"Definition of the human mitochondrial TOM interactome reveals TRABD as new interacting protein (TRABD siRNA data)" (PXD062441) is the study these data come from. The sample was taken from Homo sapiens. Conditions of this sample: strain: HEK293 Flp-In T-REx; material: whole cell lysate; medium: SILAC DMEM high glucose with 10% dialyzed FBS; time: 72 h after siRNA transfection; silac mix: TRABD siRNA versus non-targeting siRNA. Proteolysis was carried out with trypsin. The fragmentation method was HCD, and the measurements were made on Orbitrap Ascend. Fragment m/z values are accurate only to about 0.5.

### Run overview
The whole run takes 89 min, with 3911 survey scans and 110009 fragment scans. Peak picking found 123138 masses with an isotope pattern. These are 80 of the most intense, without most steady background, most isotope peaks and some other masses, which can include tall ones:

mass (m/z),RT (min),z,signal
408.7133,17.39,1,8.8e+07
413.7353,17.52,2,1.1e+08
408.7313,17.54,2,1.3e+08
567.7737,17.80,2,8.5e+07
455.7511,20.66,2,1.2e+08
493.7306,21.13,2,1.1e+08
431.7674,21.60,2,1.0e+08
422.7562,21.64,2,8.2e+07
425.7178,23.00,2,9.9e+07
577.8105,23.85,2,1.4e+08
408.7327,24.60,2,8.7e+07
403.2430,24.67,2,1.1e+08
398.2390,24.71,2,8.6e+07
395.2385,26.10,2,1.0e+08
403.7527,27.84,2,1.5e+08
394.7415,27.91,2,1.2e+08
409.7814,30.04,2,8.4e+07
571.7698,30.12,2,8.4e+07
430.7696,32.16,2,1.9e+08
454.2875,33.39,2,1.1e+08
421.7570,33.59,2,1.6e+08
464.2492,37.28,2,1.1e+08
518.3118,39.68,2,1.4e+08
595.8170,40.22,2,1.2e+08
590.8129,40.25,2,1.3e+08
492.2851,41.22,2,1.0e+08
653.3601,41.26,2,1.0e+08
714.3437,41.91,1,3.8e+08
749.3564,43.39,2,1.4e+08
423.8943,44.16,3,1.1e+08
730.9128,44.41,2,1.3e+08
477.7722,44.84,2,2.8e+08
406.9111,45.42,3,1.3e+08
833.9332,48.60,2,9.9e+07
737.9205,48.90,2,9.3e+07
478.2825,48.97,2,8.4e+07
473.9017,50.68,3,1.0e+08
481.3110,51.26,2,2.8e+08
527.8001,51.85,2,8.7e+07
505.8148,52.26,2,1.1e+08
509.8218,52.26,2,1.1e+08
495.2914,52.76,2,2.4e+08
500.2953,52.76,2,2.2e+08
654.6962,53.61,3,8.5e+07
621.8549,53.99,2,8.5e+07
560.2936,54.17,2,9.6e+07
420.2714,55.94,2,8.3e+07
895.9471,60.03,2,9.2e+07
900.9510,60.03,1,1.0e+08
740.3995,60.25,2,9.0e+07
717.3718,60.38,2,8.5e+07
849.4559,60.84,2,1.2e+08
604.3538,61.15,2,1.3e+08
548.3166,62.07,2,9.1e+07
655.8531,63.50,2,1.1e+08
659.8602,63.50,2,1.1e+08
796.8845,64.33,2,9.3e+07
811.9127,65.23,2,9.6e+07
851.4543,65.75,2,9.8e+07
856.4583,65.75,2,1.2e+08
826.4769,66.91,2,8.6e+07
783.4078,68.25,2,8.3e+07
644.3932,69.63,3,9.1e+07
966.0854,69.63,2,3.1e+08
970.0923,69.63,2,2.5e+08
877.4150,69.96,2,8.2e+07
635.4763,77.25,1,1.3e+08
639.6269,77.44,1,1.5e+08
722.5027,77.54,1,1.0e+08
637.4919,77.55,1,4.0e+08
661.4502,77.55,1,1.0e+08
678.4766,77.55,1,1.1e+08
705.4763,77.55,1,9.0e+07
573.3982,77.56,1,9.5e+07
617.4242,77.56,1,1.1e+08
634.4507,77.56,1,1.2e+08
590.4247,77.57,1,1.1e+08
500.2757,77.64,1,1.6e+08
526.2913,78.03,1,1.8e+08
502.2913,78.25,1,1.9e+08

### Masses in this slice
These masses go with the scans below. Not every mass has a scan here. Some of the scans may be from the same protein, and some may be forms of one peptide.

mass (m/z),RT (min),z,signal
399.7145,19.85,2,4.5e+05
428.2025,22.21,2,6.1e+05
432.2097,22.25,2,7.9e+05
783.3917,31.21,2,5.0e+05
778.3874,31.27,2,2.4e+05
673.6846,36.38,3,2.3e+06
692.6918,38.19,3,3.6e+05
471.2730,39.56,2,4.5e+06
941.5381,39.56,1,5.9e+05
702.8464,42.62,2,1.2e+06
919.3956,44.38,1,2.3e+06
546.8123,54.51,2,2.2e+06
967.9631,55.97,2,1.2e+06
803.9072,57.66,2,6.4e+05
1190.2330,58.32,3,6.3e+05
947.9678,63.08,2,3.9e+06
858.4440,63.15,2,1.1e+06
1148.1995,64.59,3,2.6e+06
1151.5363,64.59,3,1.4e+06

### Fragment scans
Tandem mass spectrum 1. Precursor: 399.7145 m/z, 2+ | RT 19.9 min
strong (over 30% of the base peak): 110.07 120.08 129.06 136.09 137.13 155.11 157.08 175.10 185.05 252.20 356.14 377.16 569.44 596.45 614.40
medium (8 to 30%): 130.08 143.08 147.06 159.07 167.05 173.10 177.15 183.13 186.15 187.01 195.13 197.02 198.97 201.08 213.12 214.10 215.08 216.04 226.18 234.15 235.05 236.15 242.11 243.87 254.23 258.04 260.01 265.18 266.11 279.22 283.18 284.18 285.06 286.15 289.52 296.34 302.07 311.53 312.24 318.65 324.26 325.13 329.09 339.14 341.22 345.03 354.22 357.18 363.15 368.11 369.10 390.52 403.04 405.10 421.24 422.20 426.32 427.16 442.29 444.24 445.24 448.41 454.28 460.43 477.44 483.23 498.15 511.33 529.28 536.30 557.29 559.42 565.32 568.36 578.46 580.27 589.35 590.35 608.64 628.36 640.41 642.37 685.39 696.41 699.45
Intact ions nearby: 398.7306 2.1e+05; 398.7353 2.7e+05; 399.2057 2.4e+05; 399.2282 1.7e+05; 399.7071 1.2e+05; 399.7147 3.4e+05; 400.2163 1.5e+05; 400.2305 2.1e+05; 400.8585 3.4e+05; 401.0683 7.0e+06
First choice: SPGFASPK[Label:13C(6)15N(2)]
Match confidence: 98%
Alternatives: none found
Explained peaks:
120.08  Imm-F
155.11  y1
157.08  a2
167.05  b2-18
185.05  b2
234.15  y2-18
242.11  b3
252.20  y2
339.14  y3
356.14  y7(2+)
529.28  b6-18
557.29  y5
614.40  y6

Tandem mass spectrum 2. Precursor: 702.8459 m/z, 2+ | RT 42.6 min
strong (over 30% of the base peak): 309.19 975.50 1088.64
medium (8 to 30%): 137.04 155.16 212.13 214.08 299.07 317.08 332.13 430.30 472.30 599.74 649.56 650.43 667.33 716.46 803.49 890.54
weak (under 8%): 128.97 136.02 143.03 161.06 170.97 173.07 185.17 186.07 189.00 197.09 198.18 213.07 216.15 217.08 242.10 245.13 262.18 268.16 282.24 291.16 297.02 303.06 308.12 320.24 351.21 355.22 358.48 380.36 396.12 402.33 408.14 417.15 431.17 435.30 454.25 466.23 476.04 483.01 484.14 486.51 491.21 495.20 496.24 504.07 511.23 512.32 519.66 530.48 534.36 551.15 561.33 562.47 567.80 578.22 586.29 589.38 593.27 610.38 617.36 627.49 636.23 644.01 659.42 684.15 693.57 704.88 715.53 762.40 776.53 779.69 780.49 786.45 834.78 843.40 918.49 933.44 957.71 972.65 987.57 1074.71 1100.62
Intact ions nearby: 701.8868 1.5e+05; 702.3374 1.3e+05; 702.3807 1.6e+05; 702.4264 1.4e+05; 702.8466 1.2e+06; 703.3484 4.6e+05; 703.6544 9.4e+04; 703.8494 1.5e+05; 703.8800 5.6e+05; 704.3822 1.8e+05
First choice: TSQLGDSPFYPGK[Label:13C(6)15N(2)]
Match confidence: 99%
Alternatives: none found
Explained peaks:
136.02  Imm-Y
155.16  y1
161.06  a2
212.13  y2
299.07  b3-18
309.19  y3
317.08  b3
430.30  b4
454.25  y4-18
472.30  y4
599.74  y11-18(2+)
716.46  y6
803.49  y7
918.49  y8
933.44  b9
975.50  y9
1088.64  y10

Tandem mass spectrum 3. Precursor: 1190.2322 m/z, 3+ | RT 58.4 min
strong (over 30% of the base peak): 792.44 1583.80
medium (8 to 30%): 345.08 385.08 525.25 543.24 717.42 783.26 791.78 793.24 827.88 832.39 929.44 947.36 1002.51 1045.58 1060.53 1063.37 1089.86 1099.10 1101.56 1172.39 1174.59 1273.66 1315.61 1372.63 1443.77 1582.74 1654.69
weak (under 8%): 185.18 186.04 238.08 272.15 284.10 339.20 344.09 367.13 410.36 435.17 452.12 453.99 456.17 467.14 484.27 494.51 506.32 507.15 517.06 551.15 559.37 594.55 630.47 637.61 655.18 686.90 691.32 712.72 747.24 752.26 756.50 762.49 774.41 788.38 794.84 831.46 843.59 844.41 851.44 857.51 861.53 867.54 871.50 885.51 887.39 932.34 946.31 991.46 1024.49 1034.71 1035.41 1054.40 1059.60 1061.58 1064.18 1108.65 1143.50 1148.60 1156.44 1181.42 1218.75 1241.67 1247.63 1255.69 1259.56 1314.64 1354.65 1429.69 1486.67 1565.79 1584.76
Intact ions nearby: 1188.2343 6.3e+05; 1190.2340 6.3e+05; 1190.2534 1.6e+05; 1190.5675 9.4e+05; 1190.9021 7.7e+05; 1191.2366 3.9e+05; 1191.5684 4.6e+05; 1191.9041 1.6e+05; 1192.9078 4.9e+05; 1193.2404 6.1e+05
First choice: LASPSGSTSSGLEVVAPEGTSAPGGGPGTLDDSATIC[Carbamidomethyl]R[Label:13C(6)15N(4)]
Match confidence: 98%
Alternatives: none found
Explained peaks:
272.15  b3
345.08  y2
456.17  b5
559.37  y4
630.47  y5
717.42  y6
788.38  b9
792.44  y16(2+)
827.88  y17(2+)
832.39  y7
929.44  y8-18
932.34  b11
947.36  y8
1045.58  b12
1060.53  y9
1063.37  y22(2+)
1099.10  y23(2+) or b25(2+)
1143.50  y10-18
1148.60  y24(2+)
1174.59  b13
1273.66  b14
1315.61  y12
1372.63  y13
1429.69  y14
1443.77  b16
1486.67  y15
1565.79  y16-18
1583.80  y16
1584.76  y16 isotope
1654.69  y17

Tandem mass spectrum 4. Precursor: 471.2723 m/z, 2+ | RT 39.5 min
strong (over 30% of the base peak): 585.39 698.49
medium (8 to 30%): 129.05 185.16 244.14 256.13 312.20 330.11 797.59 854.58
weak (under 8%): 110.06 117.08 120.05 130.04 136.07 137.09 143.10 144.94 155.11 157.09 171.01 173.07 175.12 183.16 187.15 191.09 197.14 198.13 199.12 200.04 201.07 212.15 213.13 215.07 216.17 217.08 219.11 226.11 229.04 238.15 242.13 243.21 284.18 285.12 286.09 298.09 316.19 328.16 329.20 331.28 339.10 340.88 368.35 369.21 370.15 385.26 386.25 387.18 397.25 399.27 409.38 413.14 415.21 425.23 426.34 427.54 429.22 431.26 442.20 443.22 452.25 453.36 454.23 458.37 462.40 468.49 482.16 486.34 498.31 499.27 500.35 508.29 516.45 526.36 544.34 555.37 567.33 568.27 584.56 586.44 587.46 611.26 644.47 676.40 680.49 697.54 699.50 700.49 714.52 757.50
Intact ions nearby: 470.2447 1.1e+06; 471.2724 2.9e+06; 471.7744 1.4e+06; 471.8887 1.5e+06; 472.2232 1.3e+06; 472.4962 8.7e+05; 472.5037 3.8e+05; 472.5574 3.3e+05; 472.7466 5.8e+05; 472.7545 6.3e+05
First choice: SGVLDTLTK[Label:13C(6)15N(2)]
Match confidence: 99%
Alternatives: none found
Explained peaks:
117.08  a2
137.09  y1-18
144.94  b2
155.11  y1
238.15  y2-18
244.14  b3
256.13  y2
369.21  y3
370.15  y3 isotope
452.25  y4-18
453.36  y4-17
567.33  y5-18
568.27  y5-18 isotope
585.39  y5
586.44  y5 isotope
680.49  y6-18
698.49  y6
699.50  y6 isotope
797.59  y7
854.58  y8

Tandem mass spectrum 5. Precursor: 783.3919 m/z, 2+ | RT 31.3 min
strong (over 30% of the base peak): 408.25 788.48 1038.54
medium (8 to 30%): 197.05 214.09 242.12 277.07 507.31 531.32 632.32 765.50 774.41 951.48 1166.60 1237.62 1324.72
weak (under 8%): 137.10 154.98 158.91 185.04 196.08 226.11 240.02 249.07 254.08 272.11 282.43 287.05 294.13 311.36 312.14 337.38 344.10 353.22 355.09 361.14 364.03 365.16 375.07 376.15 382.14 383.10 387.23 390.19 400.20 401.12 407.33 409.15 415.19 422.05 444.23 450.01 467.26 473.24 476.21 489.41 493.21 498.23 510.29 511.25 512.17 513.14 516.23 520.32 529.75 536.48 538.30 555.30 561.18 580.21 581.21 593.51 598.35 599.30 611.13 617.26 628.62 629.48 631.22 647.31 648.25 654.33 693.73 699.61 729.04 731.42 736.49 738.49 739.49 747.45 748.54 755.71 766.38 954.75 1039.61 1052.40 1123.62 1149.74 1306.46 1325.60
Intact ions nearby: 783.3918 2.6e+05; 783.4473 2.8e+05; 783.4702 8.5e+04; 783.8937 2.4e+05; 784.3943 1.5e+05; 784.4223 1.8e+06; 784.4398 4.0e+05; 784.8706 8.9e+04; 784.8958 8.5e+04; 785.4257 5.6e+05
First choice: QLSAQSYGVTSSTAR[Label:13C(6)15N(4)]
Match confidence: 99%
Alternatives: none found
Explained peaks:
214.09  a2
242.12  b2
312.14  b3-17
400.20  b4
444.23  y4
510.29  b5-18
511.25  b5-17
531.32  y5
598.35  b6-17
599.30  b6-17 isotope
632.32  y6
731.42  y7
774.41  precursor-18(2+)
788.48  y8
951.48  y9
1038.54  y10
1039.61  y10 isotope
1166.60  y11
1237.62  y12
1324.72  y13
1325.60  y13 isotope

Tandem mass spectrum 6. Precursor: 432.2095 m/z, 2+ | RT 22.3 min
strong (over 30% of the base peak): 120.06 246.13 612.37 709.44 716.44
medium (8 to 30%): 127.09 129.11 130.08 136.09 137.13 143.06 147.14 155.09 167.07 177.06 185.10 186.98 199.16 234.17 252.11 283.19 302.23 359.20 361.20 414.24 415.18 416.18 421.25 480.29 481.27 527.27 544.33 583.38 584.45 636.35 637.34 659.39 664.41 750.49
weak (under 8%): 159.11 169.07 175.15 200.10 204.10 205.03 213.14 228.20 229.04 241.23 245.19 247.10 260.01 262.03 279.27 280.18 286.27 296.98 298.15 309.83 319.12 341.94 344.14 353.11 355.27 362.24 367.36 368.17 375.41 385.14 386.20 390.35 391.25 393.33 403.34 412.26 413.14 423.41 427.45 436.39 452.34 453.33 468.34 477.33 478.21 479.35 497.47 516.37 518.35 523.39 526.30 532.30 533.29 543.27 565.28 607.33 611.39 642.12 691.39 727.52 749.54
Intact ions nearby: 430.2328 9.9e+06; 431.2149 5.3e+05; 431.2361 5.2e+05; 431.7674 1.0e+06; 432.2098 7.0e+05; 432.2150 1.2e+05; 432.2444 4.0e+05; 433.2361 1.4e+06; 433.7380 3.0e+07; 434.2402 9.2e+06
First choice: FGDQGGFK[Label:13C(6)15N(2)]
Match confidence: 99%
Alternatives: none found
Explained peaks:
137.13  y1-18
155.09  y1
177.06  a2
302.23  y2 or b3-18
359.20  y3
416.18  y4
527.27  y5-17
544.33  y5
659.39  y6
691.39  b7-18
709.44  b7
716.44  y7

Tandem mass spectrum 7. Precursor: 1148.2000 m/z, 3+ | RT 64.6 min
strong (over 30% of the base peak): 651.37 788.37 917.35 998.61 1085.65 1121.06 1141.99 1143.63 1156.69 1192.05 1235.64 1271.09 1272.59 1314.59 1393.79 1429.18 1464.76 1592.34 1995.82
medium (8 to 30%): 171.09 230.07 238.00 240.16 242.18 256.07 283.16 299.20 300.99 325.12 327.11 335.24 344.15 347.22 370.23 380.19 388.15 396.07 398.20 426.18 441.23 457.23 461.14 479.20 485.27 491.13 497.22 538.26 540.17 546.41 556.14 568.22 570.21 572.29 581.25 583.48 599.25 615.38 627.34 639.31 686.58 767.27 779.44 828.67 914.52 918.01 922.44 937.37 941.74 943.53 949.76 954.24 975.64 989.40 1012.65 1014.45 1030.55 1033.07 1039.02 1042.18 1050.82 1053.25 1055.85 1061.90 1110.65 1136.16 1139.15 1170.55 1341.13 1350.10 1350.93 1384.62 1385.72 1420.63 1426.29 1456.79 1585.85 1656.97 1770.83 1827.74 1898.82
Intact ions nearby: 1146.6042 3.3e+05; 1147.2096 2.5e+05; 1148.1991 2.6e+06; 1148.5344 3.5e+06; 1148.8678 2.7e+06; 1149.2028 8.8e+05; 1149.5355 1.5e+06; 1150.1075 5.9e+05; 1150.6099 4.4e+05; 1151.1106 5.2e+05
First choice: STAPSAAASASASAAASSPAGGGAEALELLEHC[Carbamidomethyl]GVC[Carbamidomethyl]R
Match confidence: 99%
Alternatives: none found
Explained peaks:
171.09  b2-18
242.18  b3-18
335.24  y2
426.18  b5-18
497.22  b6-18
572.29  y9(2+)
639.31  b8-18
651.37  y5
788.37  y6
914.52  y17(2+)
917.35  y7
998.61  y19(2+)
1030.55  y8
1033.07  y20-18(2+)
1042.18  y20(2+)
1061.90  y34(3+)
1085.65  y21(2+)
1121.06  y22(2+)
1143.63  y9
1156.69  y23(2+)
1192.05  y24(2+)
1235.64  y25(2+)
1271.09  y26(2+)
1272.59  y10
1314.59  y27(2+)
1350.10  y28(2+)
1385.72  y11
1393.79  y29(2+)
1429.18  y30(2+)
1456.79  y12
1464.76  y31(2+)
1585.85  y13
1592.34  y34(2+)
1656.97  y14
1770.83  y16
1898.82  y18
1995.82  y19

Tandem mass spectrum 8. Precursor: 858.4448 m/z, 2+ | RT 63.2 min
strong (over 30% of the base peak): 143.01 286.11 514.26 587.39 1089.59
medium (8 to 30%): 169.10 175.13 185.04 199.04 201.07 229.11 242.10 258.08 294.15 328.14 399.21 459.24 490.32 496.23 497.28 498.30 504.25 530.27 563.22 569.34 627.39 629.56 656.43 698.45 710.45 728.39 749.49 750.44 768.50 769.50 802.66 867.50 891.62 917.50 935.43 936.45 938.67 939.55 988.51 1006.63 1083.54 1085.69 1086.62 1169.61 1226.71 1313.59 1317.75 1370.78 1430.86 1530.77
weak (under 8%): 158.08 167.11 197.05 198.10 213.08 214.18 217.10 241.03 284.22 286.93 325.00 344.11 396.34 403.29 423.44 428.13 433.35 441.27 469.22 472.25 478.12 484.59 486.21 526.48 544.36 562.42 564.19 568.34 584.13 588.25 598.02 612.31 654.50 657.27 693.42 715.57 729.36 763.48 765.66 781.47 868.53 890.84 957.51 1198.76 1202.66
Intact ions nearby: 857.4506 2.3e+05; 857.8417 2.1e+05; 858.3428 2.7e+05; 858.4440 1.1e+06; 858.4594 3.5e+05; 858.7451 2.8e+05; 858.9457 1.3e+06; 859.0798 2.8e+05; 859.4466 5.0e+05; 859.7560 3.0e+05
First choice: [Carbamidomethyl]-LDLDLTADSQPPVFK
Match confidence: 70%
Alternatives: none found
Explained peaks:
143.01  a1
258.08  a2
286.11  b2
294.15  y2
399.21  b3
459.24  y8(2+)
472.25  y4-18
490.32  y4
496.23  b4-18
497.28  b4-17
514.26  b4
569.34  y5-18
587.39  y5
588.25  y5 isotope
627.39  b5
698.45  y6-17
710.45  b6-18
728.39  b6
781.47  b7-18
917.50  y8
988.51  y9
1089.59  y10
1202.66  y11
1226.71  b11
1317.75  y12
1430.86  y13

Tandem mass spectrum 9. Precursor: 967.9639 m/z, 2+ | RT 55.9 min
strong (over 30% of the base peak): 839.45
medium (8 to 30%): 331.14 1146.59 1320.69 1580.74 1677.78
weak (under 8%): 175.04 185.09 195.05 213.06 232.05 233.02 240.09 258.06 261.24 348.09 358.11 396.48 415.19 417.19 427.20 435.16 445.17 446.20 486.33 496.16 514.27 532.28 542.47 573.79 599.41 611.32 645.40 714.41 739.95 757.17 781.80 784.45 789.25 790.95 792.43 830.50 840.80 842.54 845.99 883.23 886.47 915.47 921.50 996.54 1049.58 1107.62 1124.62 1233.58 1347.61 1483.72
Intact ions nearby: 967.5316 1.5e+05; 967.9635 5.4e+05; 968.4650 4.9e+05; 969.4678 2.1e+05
First choice: [Carbamidomethyl]-LSPPYSSPQEFAQDVGR
Match confidence: 85%
Alternatives: none found
Explained peaks:
240.09  b2-18
331.14  y3
573.79  y10(2+)
645.40  y6
790.95  y14(2+)
792.43  y7
830.50  y15-18(2+)
839.45  y15(2+)
883.23  y16(2+)
886.47  b8
996.54  b9-18
1146.59  y10
1233.58  y11
1320.69  y12
1483.72  y13
1580.74  y14
1677.78  y15

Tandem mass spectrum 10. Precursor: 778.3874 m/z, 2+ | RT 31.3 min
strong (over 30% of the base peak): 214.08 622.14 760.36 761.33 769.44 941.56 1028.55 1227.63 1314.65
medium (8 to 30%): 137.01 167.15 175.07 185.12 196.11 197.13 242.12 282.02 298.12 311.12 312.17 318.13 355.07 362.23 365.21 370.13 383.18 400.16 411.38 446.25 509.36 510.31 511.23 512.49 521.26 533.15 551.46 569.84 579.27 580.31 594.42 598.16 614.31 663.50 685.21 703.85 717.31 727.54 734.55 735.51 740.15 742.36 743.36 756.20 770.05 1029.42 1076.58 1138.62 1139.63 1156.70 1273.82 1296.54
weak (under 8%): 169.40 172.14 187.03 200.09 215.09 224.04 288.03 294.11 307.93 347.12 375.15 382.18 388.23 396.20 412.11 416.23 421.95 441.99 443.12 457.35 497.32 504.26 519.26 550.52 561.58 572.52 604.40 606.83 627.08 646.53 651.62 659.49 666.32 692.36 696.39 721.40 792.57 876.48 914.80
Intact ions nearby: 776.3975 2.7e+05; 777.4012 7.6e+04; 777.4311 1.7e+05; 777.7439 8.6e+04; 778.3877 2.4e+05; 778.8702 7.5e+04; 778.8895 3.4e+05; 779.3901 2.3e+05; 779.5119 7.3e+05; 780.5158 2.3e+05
Relative to scan 5, the neutral mass is about 10.01 Da lighter. Shared peaks include that scan's b2 and b4. Shifted by that mass: that scan's y5 to 521.26, y6 to 622.14, y7 to 721.40, y9 to 941.56, y10 to 1028.55.
First choice: QLSAQSYGVTSSTAR
Match confidence: 99%
Alternatives: none found
Explained peaks:
175.07  y1
214.08  a2
224.04  b2-18
242.12  b2
311.12  b3-18
312.17  b3-17
347.12  y3
382.18  b4-18
383.18  b4-17
400.16  b4
416.23  y4-18
504.26  y5-17
510.31  b5-18
521.26  y5
604.40  y6-18
614.31  y12(2+)
622.14  y6
721.40  y7
760.36  b7-18
769.44  precursor-18(2+)
941.56  y9
1028.55  y10
1029.42  y10 isotope
1156.70  y11
1227.63  y12
1314.65  y13

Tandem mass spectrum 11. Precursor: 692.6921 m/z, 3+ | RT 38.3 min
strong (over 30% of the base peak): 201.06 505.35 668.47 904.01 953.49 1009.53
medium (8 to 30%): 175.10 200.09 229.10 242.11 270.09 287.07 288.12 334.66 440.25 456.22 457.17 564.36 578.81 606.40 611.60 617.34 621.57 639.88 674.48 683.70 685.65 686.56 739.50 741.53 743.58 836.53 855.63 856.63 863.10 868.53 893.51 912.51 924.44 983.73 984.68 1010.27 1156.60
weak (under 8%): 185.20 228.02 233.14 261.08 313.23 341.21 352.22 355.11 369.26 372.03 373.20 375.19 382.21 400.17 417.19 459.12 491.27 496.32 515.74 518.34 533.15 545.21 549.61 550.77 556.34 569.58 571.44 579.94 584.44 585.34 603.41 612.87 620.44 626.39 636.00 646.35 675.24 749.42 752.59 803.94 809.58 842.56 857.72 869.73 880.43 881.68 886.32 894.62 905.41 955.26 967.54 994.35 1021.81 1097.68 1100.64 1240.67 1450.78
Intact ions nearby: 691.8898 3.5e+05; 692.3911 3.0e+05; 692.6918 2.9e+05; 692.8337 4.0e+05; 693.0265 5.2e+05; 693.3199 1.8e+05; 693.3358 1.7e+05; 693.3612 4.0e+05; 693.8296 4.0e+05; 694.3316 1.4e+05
First choice: [Carbamidomethyl]-IVAERPGTNSTGPAPMAPPR
Match confidence: 85%
Alternatives: none found
Explained peaks:
175.10  y1
242.11  a2
270.09  b2
313.23  a3
334.66  y6(2+)
341.21  b3
352.22  y3-17
369.26  y3
440.25  y4
571.44  y5
626.39  b5
639.88  y13-18(2+)
668.47  y6
739.50  y7
803.94  y16(2+)
836.53  y8
868.53  y17(2+)
881.68  b8
893.51  y9
894.62  y9 isotope
904.01  y18(2+)
953.49  y19(2+)
1240.67  b12
1450.78  y15

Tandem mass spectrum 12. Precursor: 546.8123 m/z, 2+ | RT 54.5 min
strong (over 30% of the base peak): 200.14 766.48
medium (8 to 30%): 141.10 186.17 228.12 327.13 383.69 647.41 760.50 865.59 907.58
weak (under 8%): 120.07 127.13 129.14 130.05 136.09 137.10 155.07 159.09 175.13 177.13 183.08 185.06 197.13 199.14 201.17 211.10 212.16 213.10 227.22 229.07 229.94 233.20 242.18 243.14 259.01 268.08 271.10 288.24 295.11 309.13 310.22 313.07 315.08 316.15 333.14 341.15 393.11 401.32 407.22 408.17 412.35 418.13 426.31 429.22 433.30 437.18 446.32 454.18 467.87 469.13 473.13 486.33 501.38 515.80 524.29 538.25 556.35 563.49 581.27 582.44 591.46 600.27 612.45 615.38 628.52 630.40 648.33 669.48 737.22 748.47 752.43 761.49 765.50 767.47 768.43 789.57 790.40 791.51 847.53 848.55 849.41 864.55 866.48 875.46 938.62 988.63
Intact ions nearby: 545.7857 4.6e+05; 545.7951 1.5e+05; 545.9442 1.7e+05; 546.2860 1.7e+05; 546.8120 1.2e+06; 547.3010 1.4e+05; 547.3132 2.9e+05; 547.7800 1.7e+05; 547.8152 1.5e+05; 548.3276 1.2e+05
First choice: NIVPGWLQR[Label:13C(6)15N(4)]
Match confidence: 99%
Alternatives: none found
Explained peaks:
159.09  Imm-W
185.06  y1
200.14  a2
228.12  b2
310.22  b3-17
327.13  b3
383.69  y6(2+)
426.31  y3
433.30  y7(2+)
669.48  y5
748.47  y6-18
766.48  y6
767.47  y6 isotope
865.59  y7
866.48  y7 isotope

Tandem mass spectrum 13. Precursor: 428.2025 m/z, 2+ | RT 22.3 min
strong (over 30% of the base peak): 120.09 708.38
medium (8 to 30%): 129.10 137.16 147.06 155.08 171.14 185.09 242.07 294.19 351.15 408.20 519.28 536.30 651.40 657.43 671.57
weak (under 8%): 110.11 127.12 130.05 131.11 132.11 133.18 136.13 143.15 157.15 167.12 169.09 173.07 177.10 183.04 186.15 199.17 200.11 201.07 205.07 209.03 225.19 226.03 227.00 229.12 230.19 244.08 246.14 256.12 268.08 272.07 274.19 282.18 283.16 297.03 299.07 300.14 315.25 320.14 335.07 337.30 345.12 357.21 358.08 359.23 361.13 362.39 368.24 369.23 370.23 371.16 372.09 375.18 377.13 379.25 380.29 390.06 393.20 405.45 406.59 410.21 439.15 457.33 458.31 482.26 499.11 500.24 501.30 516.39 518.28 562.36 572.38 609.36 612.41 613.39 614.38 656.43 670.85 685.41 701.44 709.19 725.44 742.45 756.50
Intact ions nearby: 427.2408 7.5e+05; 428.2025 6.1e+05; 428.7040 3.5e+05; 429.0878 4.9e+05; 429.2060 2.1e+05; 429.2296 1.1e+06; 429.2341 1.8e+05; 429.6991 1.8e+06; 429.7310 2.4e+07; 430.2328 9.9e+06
Against scan 6, the neutral mass is about 8.01 Da lighter. Moved by the same mass: that scan's y1 to 147.06, y3 to 351.15, y4 to 408.20, y5 to 536.30, y6 to 651.40.
First choice: FGDQGGFK
Match confidence: 99%
Alternatives: none found
Explained peaks:
129.10  y1-18
147.06  y1
177.10  a2
205.07  b2
294.19  y2
320.14  b3
351.15  y3
408.20  y4
519.28  y5-17
536.30  y5
651.40  y6
708.38  y7

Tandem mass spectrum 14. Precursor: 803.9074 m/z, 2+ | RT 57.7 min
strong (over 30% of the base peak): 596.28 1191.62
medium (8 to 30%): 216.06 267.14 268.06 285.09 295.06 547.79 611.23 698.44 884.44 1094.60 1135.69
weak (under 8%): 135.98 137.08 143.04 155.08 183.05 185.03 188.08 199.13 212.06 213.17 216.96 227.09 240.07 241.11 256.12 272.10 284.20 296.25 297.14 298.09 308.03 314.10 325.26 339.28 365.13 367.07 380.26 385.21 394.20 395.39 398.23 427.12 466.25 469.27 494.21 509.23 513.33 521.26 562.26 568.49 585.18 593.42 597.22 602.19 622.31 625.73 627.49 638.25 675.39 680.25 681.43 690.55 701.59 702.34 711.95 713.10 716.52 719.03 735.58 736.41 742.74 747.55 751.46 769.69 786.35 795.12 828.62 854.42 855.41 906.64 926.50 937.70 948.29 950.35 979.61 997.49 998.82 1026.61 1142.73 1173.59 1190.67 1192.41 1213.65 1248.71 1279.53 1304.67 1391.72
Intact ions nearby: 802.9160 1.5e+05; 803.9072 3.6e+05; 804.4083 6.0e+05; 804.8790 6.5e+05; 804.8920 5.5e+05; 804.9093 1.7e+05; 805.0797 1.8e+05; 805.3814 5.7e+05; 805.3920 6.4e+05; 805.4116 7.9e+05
First choice: NTSLPPLWSPEAER[Label:13C(6)15N(4)]
Match confidence: 99%
Alternatives: none found
Explained peaks:
188.08  a2
199.13  b2-17
216.06  b2
285.09  b3-18
297.14  y2-17
314.10  y2
385.21  y3
398.23  b4-18
513.33  b5
547.79  y9(2+)
596.28  y10(2+)
611.23  y5
698.44  y6
884.44  y7
997.49  y8
1094.60  y9
1173.59  y10-18
1191.62  y10
1304.67  y11
1391.72  y12

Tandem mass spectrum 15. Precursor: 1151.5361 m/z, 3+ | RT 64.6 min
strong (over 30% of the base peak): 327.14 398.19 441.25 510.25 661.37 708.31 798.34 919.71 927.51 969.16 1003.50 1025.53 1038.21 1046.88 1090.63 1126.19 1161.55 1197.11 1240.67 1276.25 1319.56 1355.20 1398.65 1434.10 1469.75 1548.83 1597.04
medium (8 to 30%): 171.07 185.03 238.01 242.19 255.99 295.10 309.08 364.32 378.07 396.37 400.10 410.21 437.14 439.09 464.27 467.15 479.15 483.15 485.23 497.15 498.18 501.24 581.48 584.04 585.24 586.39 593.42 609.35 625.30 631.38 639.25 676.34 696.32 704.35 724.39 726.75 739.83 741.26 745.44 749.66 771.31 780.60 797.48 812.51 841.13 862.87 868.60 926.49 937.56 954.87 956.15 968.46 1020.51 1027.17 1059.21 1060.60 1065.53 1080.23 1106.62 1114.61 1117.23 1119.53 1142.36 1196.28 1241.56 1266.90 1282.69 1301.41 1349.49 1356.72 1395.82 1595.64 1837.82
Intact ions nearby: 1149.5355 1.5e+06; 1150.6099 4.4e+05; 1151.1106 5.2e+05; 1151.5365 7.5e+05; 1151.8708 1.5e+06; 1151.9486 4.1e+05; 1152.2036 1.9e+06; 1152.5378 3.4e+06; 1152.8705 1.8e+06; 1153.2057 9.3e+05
Compared with scan 7, this peptide measures about 10.01 Da heavier. Shifted by that mass: scan 7's y5 to 661.37, y6 to 798.34, y7 to 927.51, y10 to 1282.69, y11 to 1395.82.
First choice: STAPSAAASASASAAASSPAGGGAEALELLEHC[Carbamidomethyl]GVC[Carbamidomethyl]R[Label:13C(6)15N(4)]
Match confidence: 99%
Alternatives: none found
Explained peaks:
171.07  b2-18
185.03  y1
242.19  b3-18
327.14  y2-18
464.27  y7(2+)
501.24  y4
661.37  y5
724.39  b18(2+)
797.48  b10-18
798.34  y6
919.71  y17(2+)
927.51  y7
954.87  y18(2+)
1003.50  y19(2+)
1020.51  b26-18(2+)
1046.88  y20(2+)
1060.60  b13
1065.53  y34(3+)
1090.63  y21(2+)
1126.19  y22(2+)
1161.55  y23(2+)
1197.11  y24(2+)
1240.67  y25(2+)
1276.25  y26(2+)
1282.69  y10
1319.56  y27(2+) or b31-18(2+)
1355.20  y28(2+)
1395.82  y11
1398.65  y29(2+)
1434.10  y30(2+)
1469.75  y31(2+)
1548.83  y33(2+)
1595.64  y13
1597.04  y34(2+)
1837.82  y17

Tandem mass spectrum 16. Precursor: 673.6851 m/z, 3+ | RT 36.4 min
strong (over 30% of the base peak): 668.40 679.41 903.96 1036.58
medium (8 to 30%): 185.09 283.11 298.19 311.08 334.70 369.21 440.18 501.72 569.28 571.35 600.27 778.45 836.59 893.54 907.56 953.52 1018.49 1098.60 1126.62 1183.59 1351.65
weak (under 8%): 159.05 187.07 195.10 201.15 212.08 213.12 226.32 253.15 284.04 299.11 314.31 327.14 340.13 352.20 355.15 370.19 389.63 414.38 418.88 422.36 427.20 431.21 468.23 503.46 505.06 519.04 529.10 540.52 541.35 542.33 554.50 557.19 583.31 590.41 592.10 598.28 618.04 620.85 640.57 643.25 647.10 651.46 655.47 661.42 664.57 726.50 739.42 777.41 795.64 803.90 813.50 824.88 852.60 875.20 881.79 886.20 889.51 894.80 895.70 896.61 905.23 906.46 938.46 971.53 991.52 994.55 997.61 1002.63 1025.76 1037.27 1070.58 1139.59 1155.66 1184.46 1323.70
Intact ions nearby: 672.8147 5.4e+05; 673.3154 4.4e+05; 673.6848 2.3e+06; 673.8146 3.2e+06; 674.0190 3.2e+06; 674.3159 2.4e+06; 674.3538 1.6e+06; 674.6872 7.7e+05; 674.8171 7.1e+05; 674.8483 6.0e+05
Relative to scan 11, this peptide measures about 57.02 Da lighter. Recurring here: scan 11's y6, y6(2+), y7, y8, y9, y16(2+), y18(2+) and y19(2+). Shifted by that mass: that scan's b2 to 213.12, b5 to 569.28, b12 to 1183.59.
First choice: IVAERPGTNSTGPAPMAPPR
Match confidence: 99%
Alternatives: none found
Explained peaks:
185.09  y3(2+) or a2
213.12  b2
334.70  y6(2+)
352.20  y3-17
369.21  y3
440.18  y4
569.28  b5
571.35  y5
598.28  y12(2+)
668.40  y6
739.42  y7
803.90  y16(2+)
836.59  y8
893.54  y9
903.96  y18(2+)
938.46  b9
953.52  y19(2+)
994.55  y10
1098.60  a11
1126.62  b11
1183.59  b12
1184.46  b12 isotope
1351.65  b14

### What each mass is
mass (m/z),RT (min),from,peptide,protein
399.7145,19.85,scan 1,SPGFASPK[Label:13C(6)15N(2)],NUP153
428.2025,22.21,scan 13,FGDQGGFK,NUP153
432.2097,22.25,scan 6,FGDQGGFK[Label:13C(6)15N(2)],NUP153
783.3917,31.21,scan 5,QLSAQSYGVTSSTAR[Label:13C(6)15N(4)],NUP153
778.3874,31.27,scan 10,QLSAQSYGVTSSTAR,NUP153
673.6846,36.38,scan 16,IVAERPGTNSTGPAPMAPPR,TRIM28
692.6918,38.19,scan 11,[Carbamidomethyl]-IVAERPGTNSTGPAPMAPPR,TRIM28
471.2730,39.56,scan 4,SGVLDTLTK[Label:13C(6)15N(2)],MYCBP
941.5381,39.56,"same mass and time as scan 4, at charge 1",SGVLDTLTK[Label:13C(6)15N(2)],MYCBP
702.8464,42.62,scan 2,TSQLGDSPFYPGK[Label:13C(6)15N(2)],NUP153
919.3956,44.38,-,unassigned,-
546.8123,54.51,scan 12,NIVPGWLQR[Label:13C(6)15N(4)],NUP153
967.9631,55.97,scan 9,[Carbamidomethyl]-LSPPYSSPQEFAQDVGR,TRIM28
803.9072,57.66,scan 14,NTSLPPLWSPEAER[Label:13C(6)15N(4)],NUP153
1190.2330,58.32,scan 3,LASPSGSTSSGLEVVAPEGTSAPGGGPGTLDDSATIC[Carbamidomethyl]R[Label:13C(6)15N(4)],TRIM28
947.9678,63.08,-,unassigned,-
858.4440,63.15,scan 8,[Carbamidomethyl]-LDLDLTADSQPPVFK (uncertain),"TRIM28, if the peptide is right"
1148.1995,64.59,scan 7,STAPSAAASASASAAASSPAGGGAEALELLEHC[Carbamidomethyl]GVC[Carbamidomethyl]R,TRIM28
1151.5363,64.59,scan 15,STAPSAAASASASAAASSPAGGGAEALELLEHC[Carbamidomethyl]GVC[Carbamidomethyl]R[Label:13C(6)15N(4)],TRIM28

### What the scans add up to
- Scans 1, 2, 5, 6, 10, 12, 13 and 14: 6 peptides of Nuclear pore complex protein Nup153 (NUP153, P49790). These scans cover residues 49-57, 201-214, 251-263, 295-309, 614-621 and 926-933 of its 1475 residues.
- Scans 3, 7, 9, 11, 15 and 16: 4 peptides of Transcription intermediary factor 1-beta (TRIM28, Q13263). These scans cover residues 33-69, 408-427, 592-629 and 751-767 of its 835 residues. Scan 8 may belong here too.